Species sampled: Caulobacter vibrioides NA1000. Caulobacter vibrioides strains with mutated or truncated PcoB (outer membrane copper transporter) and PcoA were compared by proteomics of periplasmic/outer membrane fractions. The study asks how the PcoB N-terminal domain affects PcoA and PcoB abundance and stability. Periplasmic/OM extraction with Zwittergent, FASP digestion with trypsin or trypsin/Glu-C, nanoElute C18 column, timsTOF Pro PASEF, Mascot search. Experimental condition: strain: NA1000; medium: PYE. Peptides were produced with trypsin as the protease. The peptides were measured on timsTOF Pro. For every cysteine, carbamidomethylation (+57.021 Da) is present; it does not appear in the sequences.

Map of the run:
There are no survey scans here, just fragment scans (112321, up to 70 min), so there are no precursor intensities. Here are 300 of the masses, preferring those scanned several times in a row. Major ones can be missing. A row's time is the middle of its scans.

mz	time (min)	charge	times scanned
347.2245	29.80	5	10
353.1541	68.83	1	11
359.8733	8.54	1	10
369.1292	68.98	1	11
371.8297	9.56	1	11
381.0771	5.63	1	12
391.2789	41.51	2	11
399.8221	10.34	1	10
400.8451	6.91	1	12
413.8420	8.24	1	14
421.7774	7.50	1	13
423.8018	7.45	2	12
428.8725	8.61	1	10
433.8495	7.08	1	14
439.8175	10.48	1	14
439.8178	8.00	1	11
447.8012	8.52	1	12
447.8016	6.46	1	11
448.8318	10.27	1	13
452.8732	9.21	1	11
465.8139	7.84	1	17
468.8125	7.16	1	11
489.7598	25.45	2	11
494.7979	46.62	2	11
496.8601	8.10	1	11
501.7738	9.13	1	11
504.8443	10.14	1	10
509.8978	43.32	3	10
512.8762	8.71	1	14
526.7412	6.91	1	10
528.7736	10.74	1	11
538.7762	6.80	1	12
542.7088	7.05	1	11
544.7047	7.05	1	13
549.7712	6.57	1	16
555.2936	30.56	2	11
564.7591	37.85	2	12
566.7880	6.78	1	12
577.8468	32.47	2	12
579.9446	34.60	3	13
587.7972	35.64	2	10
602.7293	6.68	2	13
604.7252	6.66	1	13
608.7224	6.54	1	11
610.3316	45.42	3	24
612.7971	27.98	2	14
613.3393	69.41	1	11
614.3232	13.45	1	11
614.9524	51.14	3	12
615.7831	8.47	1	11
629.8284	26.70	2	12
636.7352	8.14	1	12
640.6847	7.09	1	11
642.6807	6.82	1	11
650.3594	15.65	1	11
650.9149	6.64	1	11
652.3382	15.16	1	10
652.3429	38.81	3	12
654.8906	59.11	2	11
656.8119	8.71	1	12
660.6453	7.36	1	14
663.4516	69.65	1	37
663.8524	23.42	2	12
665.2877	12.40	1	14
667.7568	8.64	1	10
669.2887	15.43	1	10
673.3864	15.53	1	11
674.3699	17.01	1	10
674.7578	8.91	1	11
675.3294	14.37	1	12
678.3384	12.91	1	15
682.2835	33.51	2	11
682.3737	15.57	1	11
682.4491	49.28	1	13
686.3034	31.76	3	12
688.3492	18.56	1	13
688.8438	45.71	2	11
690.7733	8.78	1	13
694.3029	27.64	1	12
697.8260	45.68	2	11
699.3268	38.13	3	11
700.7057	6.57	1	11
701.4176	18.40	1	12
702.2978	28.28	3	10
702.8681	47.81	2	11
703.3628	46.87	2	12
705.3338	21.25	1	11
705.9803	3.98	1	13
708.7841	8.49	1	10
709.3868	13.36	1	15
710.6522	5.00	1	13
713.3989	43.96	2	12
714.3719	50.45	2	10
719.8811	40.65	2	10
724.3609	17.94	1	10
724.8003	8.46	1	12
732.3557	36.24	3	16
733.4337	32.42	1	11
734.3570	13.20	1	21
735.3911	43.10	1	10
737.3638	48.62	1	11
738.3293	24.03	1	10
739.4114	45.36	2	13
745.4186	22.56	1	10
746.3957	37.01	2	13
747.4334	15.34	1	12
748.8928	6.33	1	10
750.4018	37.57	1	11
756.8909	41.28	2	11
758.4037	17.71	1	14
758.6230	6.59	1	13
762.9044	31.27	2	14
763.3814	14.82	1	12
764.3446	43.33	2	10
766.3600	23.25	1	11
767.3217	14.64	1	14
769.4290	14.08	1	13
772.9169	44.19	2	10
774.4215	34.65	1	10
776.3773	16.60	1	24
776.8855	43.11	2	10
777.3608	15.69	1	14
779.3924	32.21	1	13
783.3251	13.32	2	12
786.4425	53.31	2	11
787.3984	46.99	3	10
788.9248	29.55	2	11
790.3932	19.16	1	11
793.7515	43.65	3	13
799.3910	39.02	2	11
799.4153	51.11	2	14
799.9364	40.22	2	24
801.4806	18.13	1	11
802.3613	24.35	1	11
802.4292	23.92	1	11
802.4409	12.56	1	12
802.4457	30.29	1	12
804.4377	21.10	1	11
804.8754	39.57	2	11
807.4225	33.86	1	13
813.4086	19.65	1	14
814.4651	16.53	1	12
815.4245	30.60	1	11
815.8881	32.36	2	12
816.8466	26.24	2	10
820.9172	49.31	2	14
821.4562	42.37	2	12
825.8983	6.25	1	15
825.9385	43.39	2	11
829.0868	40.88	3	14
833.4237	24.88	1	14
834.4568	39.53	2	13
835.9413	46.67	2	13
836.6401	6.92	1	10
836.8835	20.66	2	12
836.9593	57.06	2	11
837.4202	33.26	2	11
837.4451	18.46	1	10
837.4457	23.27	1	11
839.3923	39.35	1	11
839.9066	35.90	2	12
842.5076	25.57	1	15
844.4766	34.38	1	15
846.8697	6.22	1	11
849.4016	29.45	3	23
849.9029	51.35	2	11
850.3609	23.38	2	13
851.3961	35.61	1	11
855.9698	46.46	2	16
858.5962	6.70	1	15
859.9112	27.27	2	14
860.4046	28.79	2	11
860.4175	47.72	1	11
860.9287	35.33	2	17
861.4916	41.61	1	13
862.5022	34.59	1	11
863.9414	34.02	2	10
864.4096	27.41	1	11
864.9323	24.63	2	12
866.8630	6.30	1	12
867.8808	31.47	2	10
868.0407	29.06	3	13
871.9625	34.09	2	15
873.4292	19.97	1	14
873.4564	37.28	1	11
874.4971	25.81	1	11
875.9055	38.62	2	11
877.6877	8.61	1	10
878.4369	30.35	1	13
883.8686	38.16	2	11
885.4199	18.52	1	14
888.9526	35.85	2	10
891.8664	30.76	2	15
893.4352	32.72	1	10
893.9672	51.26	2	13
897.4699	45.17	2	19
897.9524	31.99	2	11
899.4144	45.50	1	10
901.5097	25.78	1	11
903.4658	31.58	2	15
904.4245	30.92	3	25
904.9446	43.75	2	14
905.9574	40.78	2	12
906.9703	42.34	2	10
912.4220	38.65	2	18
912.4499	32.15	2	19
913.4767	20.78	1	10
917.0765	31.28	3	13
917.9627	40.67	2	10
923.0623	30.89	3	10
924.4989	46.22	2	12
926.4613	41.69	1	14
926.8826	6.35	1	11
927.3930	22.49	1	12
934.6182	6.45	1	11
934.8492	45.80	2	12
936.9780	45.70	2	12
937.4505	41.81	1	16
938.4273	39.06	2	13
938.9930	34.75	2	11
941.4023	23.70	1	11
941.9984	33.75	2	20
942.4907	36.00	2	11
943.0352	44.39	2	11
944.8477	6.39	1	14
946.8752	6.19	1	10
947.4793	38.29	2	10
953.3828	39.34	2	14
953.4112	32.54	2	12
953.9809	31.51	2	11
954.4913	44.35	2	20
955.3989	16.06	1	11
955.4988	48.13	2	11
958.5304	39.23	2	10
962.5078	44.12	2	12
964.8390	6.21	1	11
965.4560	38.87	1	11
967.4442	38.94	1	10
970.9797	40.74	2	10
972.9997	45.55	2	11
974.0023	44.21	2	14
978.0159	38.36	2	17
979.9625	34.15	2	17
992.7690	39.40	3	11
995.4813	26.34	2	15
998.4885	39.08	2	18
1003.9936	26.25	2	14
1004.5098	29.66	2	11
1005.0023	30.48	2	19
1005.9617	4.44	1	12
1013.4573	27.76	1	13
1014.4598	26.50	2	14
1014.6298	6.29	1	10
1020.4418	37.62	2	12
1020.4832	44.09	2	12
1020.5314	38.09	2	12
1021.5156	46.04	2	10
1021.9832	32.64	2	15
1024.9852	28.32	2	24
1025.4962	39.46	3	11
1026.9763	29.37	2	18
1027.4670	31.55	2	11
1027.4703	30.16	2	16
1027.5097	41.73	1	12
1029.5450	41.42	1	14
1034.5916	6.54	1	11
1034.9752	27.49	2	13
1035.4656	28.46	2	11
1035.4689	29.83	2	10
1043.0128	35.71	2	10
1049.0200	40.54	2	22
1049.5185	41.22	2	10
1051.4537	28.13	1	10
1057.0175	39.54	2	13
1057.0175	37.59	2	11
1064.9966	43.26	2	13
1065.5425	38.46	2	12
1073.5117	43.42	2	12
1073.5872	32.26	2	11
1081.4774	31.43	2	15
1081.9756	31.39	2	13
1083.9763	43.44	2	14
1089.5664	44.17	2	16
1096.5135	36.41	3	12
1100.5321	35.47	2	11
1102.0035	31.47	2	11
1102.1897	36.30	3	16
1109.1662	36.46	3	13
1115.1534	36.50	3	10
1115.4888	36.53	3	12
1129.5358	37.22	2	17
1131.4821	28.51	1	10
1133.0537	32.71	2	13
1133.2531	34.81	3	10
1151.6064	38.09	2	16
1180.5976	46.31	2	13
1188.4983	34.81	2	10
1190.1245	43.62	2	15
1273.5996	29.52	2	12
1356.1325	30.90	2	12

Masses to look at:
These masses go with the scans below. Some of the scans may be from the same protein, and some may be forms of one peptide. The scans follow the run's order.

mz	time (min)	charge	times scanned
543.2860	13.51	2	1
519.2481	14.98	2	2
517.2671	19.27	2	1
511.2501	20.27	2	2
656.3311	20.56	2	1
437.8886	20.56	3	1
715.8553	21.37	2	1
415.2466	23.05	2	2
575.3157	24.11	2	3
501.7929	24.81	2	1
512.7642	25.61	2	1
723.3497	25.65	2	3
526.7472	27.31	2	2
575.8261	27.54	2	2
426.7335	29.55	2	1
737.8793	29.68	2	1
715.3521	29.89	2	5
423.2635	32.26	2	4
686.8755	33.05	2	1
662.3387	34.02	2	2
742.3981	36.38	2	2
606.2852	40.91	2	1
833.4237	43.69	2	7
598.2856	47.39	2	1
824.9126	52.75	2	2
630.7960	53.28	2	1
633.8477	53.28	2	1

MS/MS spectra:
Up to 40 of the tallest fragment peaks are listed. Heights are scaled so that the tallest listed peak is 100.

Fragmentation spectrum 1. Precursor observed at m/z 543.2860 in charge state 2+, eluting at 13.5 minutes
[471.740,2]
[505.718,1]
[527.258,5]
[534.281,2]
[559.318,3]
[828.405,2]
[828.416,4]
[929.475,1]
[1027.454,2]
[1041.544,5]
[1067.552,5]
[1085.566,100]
ID: TRPGDTPVSR (60%)
Ions assigned: b5 (527.258), precursor-H2O++ (534.281), y5 (559.318), y8 (828.416), precursor (1085.566)

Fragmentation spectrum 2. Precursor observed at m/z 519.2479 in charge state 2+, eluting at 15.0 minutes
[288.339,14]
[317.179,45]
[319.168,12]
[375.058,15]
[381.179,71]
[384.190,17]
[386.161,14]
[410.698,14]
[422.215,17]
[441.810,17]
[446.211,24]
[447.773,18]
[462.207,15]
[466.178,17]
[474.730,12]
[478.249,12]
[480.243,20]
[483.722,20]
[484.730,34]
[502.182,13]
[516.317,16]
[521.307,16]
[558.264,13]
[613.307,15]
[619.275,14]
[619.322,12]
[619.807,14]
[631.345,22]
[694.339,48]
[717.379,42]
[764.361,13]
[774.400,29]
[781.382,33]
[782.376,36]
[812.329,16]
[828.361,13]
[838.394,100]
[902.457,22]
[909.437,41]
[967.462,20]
ID: AGAGSDVVSM[Oxidation]K (99%)
Ions assigned: y3-CH4SO (317.179), y3 (381.179), y8-H2O++ (410.698), y9-H2O++ (446.211), y10-H2O++ (474.730), y4 (480.243), y6 (694.339), y7-CH4SO (717.379), y7-NH3 (764.361), y8-CH4SO (774.400), y7 (781.382), y8 (838.394), y10-CH4SO (902.457), y9 (909.437)

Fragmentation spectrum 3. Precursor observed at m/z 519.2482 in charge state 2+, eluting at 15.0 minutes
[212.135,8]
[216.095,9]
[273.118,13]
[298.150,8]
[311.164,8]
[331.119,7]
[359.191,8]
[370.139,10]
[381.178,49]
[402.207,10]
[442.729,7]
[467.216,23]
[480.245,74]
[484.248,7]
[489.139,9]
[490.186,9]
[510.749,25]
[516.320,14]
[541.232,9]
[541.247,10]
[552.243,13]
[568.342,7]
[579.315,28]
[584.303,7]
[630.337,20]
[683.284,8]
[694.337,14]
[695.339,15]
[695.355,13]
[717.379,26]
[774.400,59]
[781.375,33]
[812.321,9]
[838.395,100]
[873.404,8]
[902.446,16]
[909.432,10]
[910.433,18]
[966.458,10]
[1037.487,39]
Same precursor as scan 2 and at about the same time. Recurring here: that scan's y3, y4, y6, y7, y8 and y9.
ID: AGAGSDVVSM[Oxidation]K (99%)
Ions assigned: GAGS internal (273.118), y3 (381.178), y4 (480.245), y5 (579.315), y6 (694.337), y7-CH4SO (717.379), y8-CH4SO (774.400), y7 (781.375), y8 (838.395), y9 (909.432), y10 (966.458), precursor (1037.487)

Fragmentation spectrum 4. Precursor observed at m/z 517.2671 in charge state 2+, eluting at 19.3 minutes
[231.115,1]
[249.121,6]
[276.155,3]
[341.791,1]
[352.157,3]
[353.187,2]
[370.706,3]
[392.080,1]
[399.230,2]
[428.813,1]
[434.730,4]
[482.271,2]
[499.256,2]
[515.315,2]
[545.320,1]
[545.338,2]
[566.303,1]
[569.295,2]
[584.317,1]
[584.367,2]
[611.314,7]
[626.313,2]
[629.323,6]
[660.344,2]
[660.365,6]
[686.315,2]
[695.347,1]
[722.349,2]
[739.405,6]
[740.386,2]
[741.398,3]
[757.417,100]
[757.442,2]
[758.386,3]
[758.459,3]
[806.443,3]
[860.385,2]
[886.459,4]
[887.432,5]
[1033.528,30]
ID: FEPDRLEK (99%)
Ions assigned: a2 (249.121), y2 (276.155), y7-H2O++ (434.730), PDRL internal (482.271), y4 (545.338), PDRLE internal (611.314), y5 (660.365), y6-H2O (739.405), y6 (757.417), b6 (758.386), y7 (886.459), precursor (1033.528)

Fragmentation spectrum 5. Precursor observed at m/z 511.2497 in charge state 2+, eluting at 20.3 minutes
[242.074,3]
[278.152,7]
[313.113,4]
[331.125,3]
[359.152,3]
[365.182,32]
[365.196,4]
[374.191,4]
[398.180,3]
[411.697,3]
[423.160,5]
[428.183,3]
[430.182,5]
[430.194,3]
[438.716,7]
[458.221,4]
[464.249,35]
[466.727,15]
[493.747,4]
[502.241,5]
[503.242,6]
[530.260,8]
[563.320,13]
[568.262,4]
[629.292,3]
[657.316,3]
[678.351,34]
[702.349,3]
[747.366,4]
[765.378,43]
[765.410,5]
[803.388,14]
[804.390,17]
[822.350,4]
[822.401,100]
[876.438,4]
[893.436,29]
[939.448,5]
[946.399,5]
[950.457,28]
Against scan 2, the neutral mass is about 16.00 Da lighter. Shifted by that mass: scan 2's y3 to 365.182, y4 to 464.249, y6 to 678.351, y7 to 765.378, y8 to 822.401.
ID: AGAGSDVVSMK (99%)
Ions assigned: y2 (278.152), AGSD internal (331.125), GSDV internal (359.152), y3 (365.182), y7-H2O++ (374.191), y8++ (411.697), y4 (464.249), y10-H2O++ (466.727), precursor-H2O++ (502.241), y5 (563.320), b8 (657.316), y6 (678.351), y7-H2O (747.366), y7 (765.378), y8-H2O (804.390), y8 (822.401), y9 (893.436), y10 (950.457)

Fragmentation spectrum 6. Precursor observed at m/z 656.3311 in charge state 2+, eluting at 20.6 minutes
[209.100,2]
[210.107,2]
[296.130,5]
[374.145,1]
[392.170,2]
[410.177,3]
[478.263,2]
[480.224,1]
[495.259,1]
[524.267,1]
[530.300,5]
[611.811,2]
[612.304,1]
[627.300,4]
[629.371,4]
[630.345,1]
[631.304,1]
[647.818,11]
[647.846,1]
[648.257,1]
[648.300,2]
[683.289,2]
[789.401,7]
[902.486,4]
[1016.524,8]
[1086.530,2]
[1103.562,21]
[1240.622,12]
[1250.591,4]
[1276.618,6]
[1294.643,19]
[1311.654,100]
ID: AHSNLCVNQIR (99%)
Ions assigned: b2 (209.100), b3 (296.130), CVN internal (374.145), b4-H2O (392.170), b4 (410.177), y4 (530.300), y10-H2O++ (611.811), y10-NH3++ (612.304), y5 (629.371), precursor-NH3++ (647.818), b6 (683.289), y6 (789.401), y7 (902.486), y8 (1016.524), y9-NH3 (1086.530), y9 (1103.562), y10 (1240.622), precursor (1311.654)

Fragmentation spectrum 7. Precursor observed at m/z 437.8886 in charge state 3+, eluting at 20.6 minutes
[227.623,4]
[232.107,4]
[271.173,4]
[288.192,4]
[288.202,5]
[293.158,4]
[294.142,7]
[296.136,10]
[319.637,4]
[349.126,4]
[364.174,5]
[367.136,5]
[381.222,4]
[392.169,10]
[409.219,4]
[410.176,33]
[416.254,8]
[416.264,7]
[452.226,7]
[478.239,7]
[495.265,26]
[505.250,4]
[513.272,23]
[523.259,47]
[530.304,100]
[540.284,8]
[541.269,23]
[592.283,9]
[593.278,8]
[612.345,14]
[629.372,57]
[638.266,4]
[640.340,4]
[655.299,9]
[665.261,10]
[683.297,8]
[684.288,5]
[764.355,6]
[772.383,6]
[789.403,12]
Same neutral mass as scan 6, in a different charge state and at about the same time. Shared peaks include scan 6's b3, b4, b6, y4, y5 and y6.
ID: AHSNLCVNQIR (99%)
Ions assigned: y2-NH3 (271.173), y2 (288.202), b3 (296.136), b4-H2O (392.169), b4 (410.176), y3 (416.264), HSNL internal (452.226), a5 (495.265), b5-H2O (505.250), y4-NH3 (513.272), b5 (523.259), y4 (530.304), y5-NH3 (612.345), y5 (629.372), a6 (655.299), b6 (683.297), b7-H2O (764.355), y6-NH3 (772.383), y6 (789.403)

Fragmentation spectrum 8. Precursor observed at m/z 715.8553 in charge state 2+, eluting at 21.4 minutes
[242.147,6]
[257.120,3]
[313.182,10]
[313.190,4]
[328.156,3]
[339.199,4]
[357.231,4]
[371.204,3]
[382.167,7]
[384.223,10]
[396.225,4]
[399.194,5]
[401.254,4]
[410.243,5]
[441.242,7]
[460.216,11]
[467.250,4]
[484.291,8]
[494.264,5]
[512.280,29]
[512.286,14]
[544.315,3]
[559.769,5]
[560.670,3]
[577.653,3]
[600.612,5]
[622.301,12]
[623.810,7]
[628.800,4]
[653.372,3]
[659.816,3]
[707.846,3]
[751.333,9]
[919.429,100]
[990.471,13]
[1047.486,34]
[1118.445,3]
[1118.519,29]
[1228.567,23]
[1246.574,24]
ID: ALQAGAPAEGSAMTR (99%)
Ions assigned: b3 (313.190), b4 (384.223), b5 (441.242), y9++ (460.216), b6-H2O (494.264), b6 (512.280), y12++ (559.769), y6 (622.301), y7 (751.333), y9 (919.429), y10 (990.471), y11 (1047.486), y12 (1118.519), y13-H2O (1228.567), y13 (1246.574)

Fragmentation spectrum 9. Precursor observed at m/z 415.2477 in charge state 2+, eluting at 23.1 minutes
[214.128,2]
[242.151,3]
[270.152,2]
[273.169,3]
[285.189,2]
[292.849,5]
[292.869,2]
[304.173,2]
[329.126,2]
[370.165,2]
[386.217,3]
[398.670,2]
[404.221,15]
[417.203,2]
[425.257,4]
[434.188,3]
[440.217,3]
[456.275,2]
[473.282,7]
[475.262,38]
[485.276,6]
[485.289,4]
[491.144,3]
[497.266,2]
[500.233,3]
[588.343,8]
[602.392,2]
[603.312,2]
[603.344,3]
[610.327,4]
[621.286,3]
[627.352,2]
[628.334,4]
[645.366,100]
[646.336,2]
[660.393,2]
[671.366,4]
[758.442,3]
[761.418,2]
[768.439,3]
ID: ALGLATGAR (99%)
Ions assigned: b3 (242.151), y4-H2O (386.217), y4 (404.221), y5 (475.262), y6 (588.343), y7-H2O (627.352), y7-NH3 (628.334), y7 (645.366), y8 (758.442)

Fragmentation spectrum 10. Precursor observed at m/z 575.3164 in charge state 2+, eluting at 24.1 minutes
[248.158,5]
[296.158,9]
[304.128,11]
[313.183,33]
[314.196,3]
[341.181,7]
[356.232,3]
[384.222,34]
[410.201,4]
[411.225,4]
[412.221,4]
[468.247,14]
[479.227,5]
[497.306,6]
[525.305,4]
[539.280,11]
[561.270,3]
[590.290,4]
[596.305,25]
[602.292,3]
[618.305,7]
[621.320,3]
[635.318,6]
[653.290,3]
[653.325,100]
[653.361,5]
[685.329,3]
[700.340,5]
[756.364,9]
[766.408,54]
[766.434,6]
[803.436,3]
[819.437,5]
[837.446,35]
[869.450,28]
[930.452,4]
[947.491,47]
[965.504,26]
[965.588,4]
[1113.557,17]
ID: AIQALGGAGYTK (99%)
Ions assigned: y2 (248.158), b3-NH3 (296.158), b3 (313.183), a4 (356.232), b4 (384.222), y3 (411.225), y4 (468.247), b5 (497.306), y5 (539.280), y6 (596.305), y7-H2O (635.318), y7 (653.325), y8 (766.408), y9-H2O (819.437), y9 (837.446), y10-H2O (947.491), y10 (965.504)

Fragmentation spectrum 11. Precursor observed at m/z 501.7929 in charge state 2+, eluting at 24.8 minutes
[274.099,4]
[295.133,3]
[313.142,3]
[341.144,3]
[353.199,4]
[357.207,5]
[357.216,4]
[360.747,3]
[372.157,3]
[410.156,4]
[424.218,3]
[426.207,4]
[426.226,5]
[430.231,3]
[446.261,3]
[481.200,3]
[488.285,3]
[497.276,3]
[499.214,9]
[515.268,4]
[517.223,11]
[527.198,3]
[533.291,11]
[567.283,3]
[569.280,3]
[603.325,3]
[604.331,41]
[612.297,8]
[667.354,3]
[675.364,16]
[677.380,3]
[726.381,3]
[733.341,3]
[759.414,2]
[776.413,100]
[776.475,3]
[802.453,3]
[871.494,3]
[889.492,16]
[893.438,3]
ID: IITAASADLK (99%)
Ions assigned: y3-H2O (357.216), y4 (446.261), y5 (533.291), y6 (604.331), y7 (675.364), y8 (776.413), y9-H2O (871.494), y9 (889.492)

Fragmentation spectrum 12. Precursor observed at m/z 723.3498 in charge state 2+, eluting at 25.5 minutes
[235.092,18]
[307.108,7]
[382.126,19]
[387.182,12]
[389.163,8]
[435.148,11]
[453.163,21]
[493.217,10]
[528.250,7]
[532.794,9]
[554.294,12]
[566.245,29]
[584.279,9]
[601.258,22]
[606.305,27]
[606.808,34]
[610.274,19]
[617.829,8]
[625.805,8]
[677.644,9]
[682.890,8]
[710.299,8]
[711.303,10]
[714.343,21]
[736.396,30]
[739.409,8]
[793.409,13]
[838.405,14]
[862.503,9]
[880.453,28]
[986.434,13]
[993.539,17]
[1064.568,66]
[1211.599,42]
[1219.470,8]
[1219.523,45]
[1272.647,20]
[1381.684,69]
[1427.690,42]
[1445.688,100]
ID: LISGEHVGSLAM[Oxidation]SE (99%)
Ions assigned: y2 (235.092), y3 (382.126), y4-CH4SO (389.163), y4-H2O (435.148), y4 (453.163), b11++ (532.794), y5 (566.245), y12-H2O++ (601.258), b12++ (606.305), b12++ iso1 (606.808), y12++ (610.274), y7 (710.299), precursor-H2O++ (714.343), b7 (736.396), b8 (793.409), b9 (880.453), b10 (993.539), b11 (1064.568), b12 (1211.599), y12 (1219.523), precursor (1445.688)

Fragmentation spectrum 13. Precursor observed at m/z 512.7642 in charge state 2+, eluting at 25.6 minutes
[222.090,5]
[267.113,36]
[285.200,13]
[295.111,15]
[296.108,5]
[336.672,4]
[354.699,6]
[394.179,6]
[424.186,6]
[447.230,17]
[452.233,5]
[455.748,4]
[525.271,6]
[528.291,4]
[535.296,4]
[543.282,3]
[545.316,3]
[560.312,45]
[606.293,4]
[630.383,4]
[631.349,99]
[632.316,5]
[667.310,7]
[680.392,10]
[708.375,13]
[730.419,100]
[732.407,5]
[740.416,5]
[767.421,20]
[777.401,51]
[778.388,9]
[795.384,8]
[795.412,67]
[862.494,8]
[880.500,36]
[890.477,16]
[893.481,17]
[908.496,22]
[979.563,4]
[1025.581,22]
ID: MYVALNSAR (99%)
Ions assigned: a2 (267.113), b2 (295.111), b3 (394.179), y4 (447.230), y5-NH3 (543.282), y5 (560.312), y6 (631.349), y7 (730.419), y8 (893.481)

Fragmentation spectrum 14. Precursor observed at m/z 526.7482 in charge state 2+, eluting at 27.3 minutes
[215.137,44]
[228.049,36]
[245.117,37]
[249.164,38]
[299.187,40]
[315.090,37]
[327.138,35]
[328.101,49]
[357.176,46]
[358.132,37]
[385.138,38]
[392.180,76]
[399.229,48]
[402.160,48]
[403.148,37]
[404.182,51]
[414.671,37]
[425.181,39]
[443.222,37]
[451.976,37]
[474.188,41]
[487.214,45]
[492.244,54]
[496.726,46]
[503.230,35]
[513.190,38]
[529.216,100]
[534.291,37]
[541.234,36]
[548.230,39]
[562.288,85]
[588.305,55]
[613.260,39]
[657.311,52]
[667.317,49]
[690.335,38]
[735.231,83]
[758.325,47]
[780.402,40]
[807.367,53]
ID: LYDIGAGTNE (65%)
Ions assigned: a2 (249.164), DIGA internal (357.176), b3 (392.180), y4-H2O (402.160), y4-NH3 (403.148), y5-NH3 (474.188), a5 (534.291), y6 (548.230), b5 (562.288), b7 (690.335), y8-H2O (758.325)

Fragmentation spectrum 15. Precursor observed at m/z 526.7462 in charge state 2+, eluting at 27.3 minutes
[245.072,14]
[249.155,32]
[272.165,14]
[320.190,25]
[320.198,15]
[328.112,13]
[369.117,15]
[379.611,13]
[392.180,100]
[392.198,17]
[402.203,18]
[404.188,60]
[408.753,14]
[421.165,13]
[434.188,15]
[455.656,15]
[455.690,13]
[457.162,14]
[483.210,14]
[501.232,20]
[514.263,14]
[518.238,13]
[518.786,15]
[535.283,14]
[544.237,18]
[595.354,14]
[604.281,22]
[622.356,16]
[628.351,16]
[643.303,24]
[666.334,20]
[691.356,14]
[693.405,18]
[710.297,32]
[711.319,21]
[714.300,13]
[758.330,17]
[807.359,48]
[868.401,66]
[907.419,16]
ID: LYDIGAGTNE (30%)
Ions assigned: y2-NH3 (245.072), a2 (249.155), b3 (392.180), precursor-NH3++ (518.238), y7-H2O (643.303), y8-H2O (758.330)

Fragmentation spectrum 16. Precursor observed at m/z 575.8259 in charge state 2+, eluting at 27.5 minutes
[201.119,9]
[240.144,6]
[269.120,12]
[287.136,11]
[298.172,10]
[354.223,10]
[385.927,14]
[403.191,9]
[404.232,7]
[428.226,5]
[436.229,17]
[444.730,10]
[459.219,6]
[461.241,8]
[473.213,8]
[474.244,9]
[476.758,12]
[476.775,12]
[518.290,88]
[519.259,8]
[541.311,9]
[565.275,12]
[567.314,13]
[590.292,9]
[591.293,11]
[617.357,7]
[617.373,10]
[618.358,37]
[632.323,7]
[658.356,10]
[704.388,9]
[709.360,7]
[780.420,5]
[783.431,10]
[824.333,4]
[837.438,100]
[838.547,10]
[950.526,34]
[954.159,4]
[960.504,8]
ID: TVIGYVGAAATK (90%)
Ions assigned: b2 (201.119), y6 (518.290), precursor-NH3++ (567.314), y7 (617.357), y8 (780.420), y9 (837.438), y10 (950.526)

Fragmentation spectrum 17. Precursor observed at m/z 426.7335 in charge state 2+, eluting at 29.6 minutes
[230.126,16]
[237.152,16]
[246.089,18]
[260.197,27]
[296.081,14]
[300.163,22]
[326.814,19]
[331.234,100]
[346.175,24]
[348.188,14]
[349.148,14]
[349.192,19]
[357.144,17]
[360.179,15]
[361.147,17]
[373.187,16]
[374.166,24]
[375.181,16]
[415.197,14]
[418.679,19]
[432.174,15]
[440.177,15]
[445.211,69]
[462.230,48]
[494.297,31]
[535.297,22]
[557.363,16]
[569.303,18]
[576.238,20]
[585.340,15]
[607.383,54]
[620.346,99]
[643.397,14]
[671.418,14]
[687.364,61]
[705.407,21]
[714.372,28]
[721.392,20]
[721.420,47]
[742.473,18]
ID: MNLYAIK (99%)
Ions assigned: b2 (246.089), y2 (260.197), y3 (331.234), y4 (494.297), y5 (607.383), y6 (721.420)

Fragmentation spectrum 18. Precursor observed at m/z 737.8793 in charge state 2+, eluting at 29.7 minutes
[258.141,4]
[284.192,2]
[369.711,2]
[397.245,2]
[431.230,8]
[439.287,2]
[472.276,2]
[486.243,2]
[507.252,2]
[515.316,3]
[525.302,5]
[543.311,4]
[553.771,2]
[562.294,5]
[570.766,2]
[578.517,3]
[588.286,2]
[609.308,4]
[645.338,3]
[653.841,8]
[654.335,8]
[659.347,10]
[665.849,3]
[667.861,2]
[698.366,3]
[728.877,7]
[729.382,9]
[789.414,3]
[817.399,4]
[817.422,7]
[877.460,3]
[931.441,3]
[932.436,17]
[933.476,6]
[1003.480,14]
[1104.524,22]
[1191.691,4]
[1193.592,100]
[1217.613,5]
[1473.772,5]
ID: GSLLTADSADIAGQR (99%)
Ions assigned: b3 (258.141), y4 (431.230), b5 (472.276), a6 (515.316), b6-H2O (525.302), b6 (543.311), y12++ (609.308), y6 (659.347), y13++ (665.849), precursor-H2O++ (728.877), precursor-H2O++ iso1 (729.382), y8 (817.422), b10 (931.441), y9 (932.436), y10 (1003.480), y11 (1104.524), y12 (1217.613)

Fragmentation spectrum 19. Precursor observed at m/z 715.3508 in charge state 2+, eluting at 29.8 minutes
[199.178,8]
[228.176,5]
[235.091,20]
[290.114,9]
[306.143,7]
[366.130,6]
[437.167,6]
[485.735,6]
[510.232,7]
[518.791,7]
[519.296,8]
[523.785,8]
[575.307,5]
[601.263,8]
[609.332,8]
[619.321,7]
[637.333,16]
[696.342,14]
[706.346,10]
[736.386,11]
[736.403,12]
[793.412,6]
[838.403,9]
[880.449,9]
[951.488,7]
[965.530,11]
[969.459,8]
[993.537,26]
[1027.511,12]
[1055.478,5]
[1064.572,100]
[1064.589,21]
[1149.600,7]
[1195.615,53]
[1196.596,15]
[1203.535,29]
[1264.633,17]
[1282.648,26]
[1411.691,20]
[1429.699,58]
Against scan 12, this peptide measures about 16.00 Da lighter. The peaks in common include scan 12's b7, b8, b9, b10, b11 and y2. Shifted by that mass: scan 12's b12 to 1195.615, y3 to 366.130, y4 to 437.167, y12 to 1203.535.
ID: LISGEHVGSLAMSE (99%)
Ions assigned: a2 (199.178), y2 (235.091), AMS internal (290.114), y3 (366.130), y4 (437.167), b11-H2O++ (523.785), a6 (609.332), b6-H2O (619.321), b6 (637.333), precursor-H2O++ (706.346), b7 (736.403), b8 (793.412), b9 (880.449), b10 (993.537), b11 (1064.572), b12 (1195.615), y12 (1203.535), b13-H2O (1264.633), b13 (1282.648), precursor (1429.699)

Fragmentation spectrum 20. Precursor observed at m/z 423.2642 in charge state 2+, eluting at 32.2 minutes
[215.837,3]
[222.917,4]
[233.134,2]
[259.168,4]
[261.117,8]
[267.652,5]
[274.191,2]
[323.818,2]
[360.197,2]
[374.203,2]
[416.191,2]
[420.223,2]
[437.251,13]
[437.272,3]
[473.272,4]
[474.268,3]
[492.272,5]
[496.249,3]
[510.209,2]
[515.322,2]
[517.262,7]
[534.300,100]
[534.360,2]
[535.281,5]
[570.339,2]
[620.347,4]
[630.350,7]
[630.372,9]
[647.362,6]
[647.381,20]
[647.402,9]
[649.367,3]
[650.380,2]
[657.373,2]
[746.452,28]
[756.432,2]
ID: VVLPYVR (99%)
Ions assigned: y4++ (267.652), y2 (274.191), LPY internal (374.203), y3-NH3 (420.223), y3 (437.251), VLPY internal (473.272), y4 (534.300), y5-NH3 (630.350), y5 (647.381), y6 (746.452)

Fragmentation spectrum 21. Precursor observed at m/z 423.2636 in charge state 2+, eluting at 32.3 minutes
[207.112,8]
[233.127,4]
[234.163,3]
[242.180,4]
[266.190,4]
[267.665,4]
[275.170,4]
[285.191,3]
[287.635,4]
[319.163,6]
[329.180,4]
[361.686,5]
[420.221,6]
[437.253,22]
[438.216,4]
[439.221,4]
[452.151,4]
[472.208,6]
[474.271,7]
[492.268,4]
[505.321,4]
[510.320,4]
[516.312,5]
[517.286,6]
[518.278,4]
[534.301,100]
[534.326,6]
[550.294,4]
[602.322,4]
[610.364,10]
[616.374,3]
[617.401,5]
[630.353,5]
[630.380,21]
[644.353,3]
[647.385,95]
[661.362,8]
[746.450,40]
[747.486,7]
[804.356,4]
The same precursor as scan 20 and at about the same time. Recurring here: scan 20's y3, y4, y5 and y6.
ID: VVLPYVR (98%)
Ions assigned: y3-NH3 (420.221), y3 (437.253), y4-NH3 (517.286), y4 (534.301), y5-NH3 (630.353), y5 (647.385), y6 (746.450)

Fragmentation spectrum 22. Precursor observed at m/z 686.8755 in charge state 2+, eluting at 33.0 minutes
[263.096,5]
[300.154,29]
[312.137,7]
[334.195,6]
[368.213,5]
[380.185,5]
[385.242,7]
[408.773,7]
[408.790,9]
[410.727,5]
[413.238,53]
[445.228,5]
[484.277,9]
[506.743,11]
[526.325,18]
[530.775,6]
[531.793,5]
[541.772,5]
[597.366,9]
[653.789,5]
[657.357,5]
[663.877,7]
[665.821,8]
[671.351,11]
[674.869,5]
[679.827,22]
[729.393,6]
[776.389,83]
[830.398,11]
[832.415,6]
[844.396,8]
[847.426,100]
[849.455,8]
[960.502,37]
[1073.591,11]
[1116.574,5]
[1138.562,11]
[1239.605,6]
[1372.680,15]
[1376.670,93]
ID: IDALLASGQSLER (85%)
Ions assigned: b3 (300.154), y7-NH3++ (380.185), a4 (385.242), b4 (413.238), b5 (526.325), b6 (597.366), y6-H2O (671.351), y7 (776.389), y8-NH3 (830.398), y8 (847.426), y9 (960.502), y10 (1073.591)

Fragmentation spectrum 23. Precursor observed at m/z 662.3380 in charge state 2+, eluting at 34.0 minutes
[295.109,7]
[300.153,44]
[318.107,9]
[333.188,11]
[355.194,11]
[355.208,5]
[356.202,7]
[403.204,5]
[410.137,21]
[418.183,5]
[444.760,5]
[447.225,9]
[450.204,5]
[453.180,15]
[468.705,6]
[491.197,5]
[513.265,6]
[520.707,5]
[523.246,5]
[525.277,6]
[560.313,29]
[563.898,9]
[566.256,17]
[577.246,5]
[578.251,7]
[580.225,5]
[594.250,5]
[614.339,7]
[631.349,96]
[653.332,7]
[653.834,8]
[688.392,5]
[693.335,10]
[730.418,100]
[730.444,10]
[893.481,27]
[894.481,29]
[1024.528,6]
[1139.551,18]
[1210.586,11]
Relative to scan 13, the neutral mass is about 299.15 Da heavier. The peaks in common include that scan's y4, y5, y6, y7 and y8. Moved by the same mass: scan 13's b2 to 594.250 (b5 here), b3 to 693.335 (b6 here).
ID: IADMYVALNSAR (99%)
Ions assigned: MY internal (295.109), b3 (300.153), y3 (333.188), DMY internal (410.137), y4 (447.225), y5 (560.313), b5 (594.250), y6 (631.349), precursor-H2O++ (653.332), precursor-NH3++ (653.834), b6 (693.335), y7 (730.418), y8 (893.481), y8 iso1 (894.481), y9 (1024.528), y10 (1139.551), y11 (1210.586)

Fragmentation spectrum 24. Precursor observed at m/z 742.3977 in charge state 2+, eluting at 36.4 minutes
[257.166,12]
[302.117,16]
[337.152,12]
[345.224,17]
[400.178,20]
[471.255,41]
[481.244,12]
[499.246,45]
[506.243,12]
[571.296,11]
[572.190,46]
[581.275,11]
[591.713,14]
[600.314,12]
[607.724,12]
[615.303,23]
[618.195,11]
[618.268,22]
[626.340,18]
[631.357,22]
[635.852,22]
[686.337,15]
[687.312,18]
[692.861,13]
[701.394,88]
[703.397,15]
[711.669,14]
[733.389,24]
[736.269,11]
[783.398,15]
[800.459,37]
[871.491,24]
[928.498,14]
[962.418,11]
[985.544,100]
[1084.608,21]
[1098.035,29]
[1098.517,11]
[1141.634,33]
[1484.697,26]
ID: VDQGVGGAVADAVGLR (99%)
Ions assigned: y3 (345.224), b4 (400.178), a5 (471.255), b5-H2O (481.244), b5 (499.246), y14-H2O++ (626.340), y15++ (692.861), y7 (701.394), precursor-H2O++ (733.389), b9 (783.398), y8 (800.459), y9 (871.491), y11 (985.544), y12 (1084.608), y13 (1141.634)

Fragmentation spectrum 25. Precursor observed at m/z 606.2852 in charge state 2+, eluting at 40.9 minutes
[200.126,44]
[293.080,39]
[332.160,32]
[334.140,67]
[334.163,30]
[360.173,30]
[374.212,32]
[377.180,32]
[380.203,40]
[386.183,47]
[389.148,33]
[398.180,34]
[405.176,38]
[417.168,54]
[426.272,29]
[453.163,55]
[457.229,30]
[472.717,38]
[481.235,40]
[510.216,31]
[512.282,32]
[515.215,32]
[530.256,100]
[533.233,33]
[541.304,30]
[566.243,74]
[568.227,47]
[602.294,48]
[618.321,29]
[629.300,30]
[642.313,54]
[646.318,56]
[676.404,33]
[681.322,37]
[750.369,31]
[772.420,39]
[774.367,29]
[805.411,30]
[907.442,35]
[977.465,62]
ID: FDAAGAILM[Oxidation]ASE (99%)
Ions assigned: LM[Oxidation]A internal (332.160), b3 (334.140), ILM[Oxidation] internal (374.212), a4 (377.180), b4 (405.176), y4 (453.163), b6 (533.233), y5 (566.243), a7 (618.321), b7 (646.318), y7 (750.369), b10 (977.465)

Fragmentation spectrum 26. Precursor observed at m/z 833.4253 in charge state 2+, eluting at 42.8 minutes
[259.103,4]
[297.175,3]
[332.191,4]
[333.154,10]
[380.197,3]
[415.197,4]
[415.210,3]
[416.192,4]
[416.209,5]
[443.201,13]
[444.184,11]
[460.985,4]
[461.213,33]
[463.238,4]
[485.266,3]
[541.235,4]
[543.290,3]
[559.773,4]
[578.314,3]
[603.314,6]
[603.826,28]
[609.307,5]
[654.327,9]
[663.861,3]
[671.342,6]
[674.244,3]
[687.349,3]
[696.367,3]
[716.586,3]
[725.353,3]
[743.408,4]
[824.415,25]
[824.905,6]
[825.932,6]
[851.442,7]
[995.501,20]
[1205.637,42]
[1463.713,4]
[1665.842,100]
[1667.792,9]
ID: QFGQPIGSFQLMQGK (90%)
Ions assigned: b2-NH3 (259.103), y3 (332.191), b3 (333.154), b4-H2O (443.201), b4-NH3 (444.184), b4 (461.213), y4 (463.238), b5-NH3 (541.235), y11++ (603.314), b6-NH3 (654.327), b6 (671.342), y6-NH3 (687.349), precursor-H2O++ (824.415), precursor-NH3++ (824.905), y7 (851.442), y9 (995.501), y11 (1205.637), precursor (1665.842)

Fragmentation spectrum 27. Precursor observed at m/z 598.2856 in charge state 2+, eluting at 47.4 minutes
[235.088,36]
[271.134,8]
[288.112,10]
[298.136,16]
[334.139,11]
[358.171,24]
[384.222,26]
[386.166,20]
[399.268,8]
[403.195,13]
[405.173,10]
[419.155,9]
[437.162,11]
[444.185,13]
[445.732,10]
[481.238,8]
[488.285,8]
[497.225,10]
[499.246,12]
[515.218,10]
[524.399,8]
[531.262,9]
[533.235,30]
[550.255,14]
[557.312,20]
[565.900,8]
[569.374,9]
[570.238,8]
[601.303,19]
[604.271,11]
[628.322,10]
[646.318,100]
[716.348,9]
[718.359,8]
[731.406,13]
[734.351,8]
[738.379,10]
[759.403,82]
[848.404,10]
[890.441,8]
Compared with scan 25, the neutral mass is about 16.00 Da lighter. The peaks in common include scan 25's b3, b4, b6 and b7. Shifted by that mass: scan 25's y4 to 437.162, y5 to 550.255.
ID: FDAAGAILMASE (99%)
Ions assigned: y2 (235.088), b3 (334.139), b4 (405.173), y4-H2O (419.155), y4 (437.162), b5-H2O (444.185), b6-H2O (515.218), b6 (533.235), y5 (550.255), b7 (646.318), a8 (731.406), b8 (759.403), b9 (890.441)

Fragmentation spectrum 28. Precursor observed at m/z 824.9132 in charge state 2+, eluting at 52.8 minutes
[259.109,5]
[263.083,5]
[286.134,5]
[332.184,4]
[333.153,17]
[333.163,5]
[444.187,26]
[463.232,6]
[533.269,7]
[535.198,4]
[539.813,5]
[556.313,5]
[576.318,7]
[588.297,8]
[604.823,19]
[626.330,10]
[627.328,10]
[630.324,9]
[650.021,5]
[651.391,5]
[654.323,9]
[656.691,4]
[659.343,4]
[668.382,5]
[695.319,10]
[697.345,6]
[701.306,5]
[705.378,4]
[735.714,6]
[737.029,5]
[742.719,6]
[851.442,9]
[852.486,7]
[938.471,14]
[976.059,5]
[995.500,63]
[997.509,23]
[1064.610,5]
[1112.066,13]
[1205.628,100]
Compared with scan 26, this peptide measures about 17.02 Da lighter. The peaks in common include that scan's y4, y7, y9 and y11. Shifted by that mass: that scan's b4 to 444.187, b6 to 654.323.
ID: [Gln->pyro-Glu]-QFGQPIGSFQLMQGK (99%)
Ions assigned: b2 (259.109), FGQ internal (333.153), b4 (444.187), y4 (463.232), y5 (576.318), a6 (626.330), PIGSFQ internal (630.324), b6 (654.323), y7 (851.442), y8 (938.471), y9 (995.500), y11 (1205.628)

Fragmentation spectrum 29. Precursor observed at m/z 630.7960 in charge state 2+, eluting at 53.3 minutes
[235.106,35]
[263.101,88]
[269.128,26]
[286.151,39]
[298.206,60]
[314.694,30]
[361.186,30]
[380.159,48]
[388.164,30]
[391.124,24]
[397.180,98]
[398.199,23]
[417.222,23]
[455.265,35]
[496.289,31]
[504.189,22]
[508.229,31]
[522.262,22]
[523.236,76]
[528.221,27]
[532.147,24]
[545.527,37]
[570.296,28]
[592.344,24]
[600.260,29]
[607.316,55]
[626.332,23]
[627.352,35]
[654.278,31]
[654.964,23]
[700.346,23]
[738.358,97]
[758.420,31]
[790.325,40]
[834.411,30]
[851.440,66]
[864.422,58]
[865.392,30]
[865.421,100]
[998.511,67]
ID: GGGPQPLMIFDE (99%)
Ions assigned: b4 (269.128), b5-NH3 (380.159), b5 (397.180), PLMI internal (455.265), y4 (523.236), b7 (607.316), y5 (654.278), b8 (738.358), b9-NH3 (834.411), b9 (851.440), y7 (864.422), b10 (998.511)

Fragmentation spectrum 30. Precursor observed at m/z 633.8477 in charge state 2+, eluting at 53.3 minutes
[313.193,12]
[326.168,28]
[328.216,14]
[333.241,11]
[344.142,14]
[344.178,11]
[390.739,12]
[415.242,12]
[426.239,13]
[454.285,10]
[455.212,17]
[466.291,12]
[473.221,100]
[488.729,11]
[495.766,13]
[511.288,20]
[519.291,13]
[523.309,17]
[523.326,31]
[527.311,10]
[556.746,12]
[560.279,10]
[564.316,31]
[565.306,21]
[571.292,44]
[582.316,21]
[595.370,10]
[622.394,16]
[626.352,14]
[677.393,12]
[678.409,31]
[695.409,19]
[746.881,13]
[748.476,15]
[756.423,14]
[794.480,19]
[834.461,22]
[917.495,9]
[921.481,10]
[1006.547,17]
ID: TAPAVAALVPDLE (80%)
Ions assigned: y4-H2O (455.212), y4 (473.221), b6 (511.288), PAVAAL internal (523.326), b7-H2O (564.316), b7 (582.316), b8-H2O (677.393), b8 (695.409), y7 (756.423), b9 (794.480), b11 (1006.547)

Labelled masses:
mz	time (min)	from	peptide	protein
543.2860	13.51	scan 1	TRPGDTPVSR (uncertain)	YjgP/YjgQ family membrane permease (A0A0H3C6S8), if the peptide is right
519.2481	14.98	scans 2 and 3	AGAGSDVVSM[Oxidation]K	Isovaleryl-CoA dehydrogenase, mitochondrial (A0A0H3C9D3)
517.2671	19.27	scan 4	FEPDRLEK	DNA repair protein RecN (A0A0H3C835)
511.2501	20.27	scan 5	AGAGSDVVSMK	Isovaleryl-CoA dehydrogenase, mitochondrial (A0A0H3C9D3)
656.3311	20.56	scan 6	AHSNLCVNQIR	Isovaleryl-CoA dehydrogenase, mitochondrial (A0A0H3C9D3)
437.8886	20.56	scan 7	AHSNLCVNQIR	Isovaleryl-CoA dehydrogenase, mitochondrial (A0A0H3C9D3)
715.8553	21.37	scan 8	ALQAGAPAEGSAMTR	DNA repair protein RecN (A0A0H3C835)
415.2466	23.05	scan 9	ALGLATGAR	DNA repair protein RecN (A0A0H3C835)
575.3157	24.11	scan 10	AIQALGGAGYTK	Isovaleryl-CoA dehydrogenase, mitochondrial (A0A0H3C9D3)
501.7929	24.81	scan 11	IITAASADLK	YjgP/YjgQ family membrane permease (A0A0H3C6S8)
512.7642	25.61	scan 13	MYVALNSAR	Isovaleryl-CoA dehydrogenase, mitochondrial (A0A0H3C9D3)
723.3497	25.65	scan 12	LISGEHVGSLAM[Oxidation]SE	Isovaleryl-CoA dehydrogenase, mitochondrial (A0A0H3C9D3)
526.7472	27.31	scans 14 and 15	LYDIGAGTNE (uncertain)	Isovaleryl-CoA dehydrogenase, mitochondrial (A0A0H3C9D3), if the peptide is right
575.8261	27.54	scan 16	TVIGYVGAAATK	Transport permease protein (A0A0H3CBP8)
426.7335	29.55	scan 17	MNLYAIK	Transport permease protein (A0A0H3CBP8)
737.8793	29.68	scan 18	GSLLTADSADIAGQR	YjgP/YjgQ family membrane permease (A0A0H3C6S8)
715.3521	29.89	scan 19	LISGEHVGSLAMSE	Isovaleryl-CoA dehydrogenase, mitochondrial (A0A0H3C9D3)
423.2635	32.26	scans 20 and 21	VVLPYVR	Isovaleryl-CoA dehydrogenase, mitochondrial (A0A0H3C9D3)
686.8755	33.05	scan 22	IDALLASGQSLER	YjgP/YjgQ family membrane permease (A0A0H3C6S8)
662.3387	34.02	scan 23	IADMYVALNSAR	Isovaleryl-CoA dehydrogenase, mitochondrial (A0A0H3C9D3)
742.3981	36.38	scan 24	VDQGVGGAVADAVGLR	DNA repair protein RecN (A0A0H3C835)
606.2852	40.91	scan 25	FDAAGAILM[Oxidation]ASE	Isovaleryl-CoA dehydrogenase, mitochondrial (A0A0H3C9D3)
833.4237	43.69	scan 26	QFGQPIGSFQLMQGK	Isovaleryl-CoA dehydrogenase, mitochondrial (A0A0H3C9D3)
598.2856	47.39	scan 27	FDAAGAILMASE	Isovaleryl-CoA dehydrogenase, mitochondrial (A0A0H3C9D3)
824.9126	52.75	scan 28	[Gln->pyro-Glu]-QFGQPIGSFQLMQGK	Isovaleryl-CoA dehydrogenase, mitochondrial (A0A0H3C9D3)
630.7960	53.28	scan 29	GGGPQPLMIFDE	DNA repair protein RecN (A0A0H3C835)
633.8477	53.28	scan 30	TAPAVAALVPDLE (uncertain)	CC_2483, if the peptide is right

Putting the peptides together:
- Scans 2, 3, 5, 6, 7, 10, 12, 13, 19, 20, 21, 23, 25, 26, 27 and 28: 9 peptides of Isovaleryl-CoA dehydrogenase, mitochondrial (CCNA_02254, A0A0H3C9D3). These scans cover residues 97-107, 122-146, 266-272, 276-302, 320-331 and 340-351 of its 386 residues. Scans 14 and 15 may belong here too.
- Scans 4, 8, 9, 24 and 29: 5 peptides of DNA repair protein RecN (CCNA_02062, A0A0H3C835). These scans cover residues 41-49, 258-272, 303-310 and 462-489 of its 568 residues.
- Scans 11, 18 and 22: 3 peptides of YjgP/YjgQ family membrane permease (CCNA_01214, A0A0H3C6S8). These scans cover residues 96-108, 165-179 and 196-205 of its 406 residues. Scan 1 may belong here too.
- Scans 16 and 17: 2 peptides of Transport permease protein (CCNA_03482, A0A0H3CBP8). These scans cover residues 1-7 and 102-113 of its 253 residues.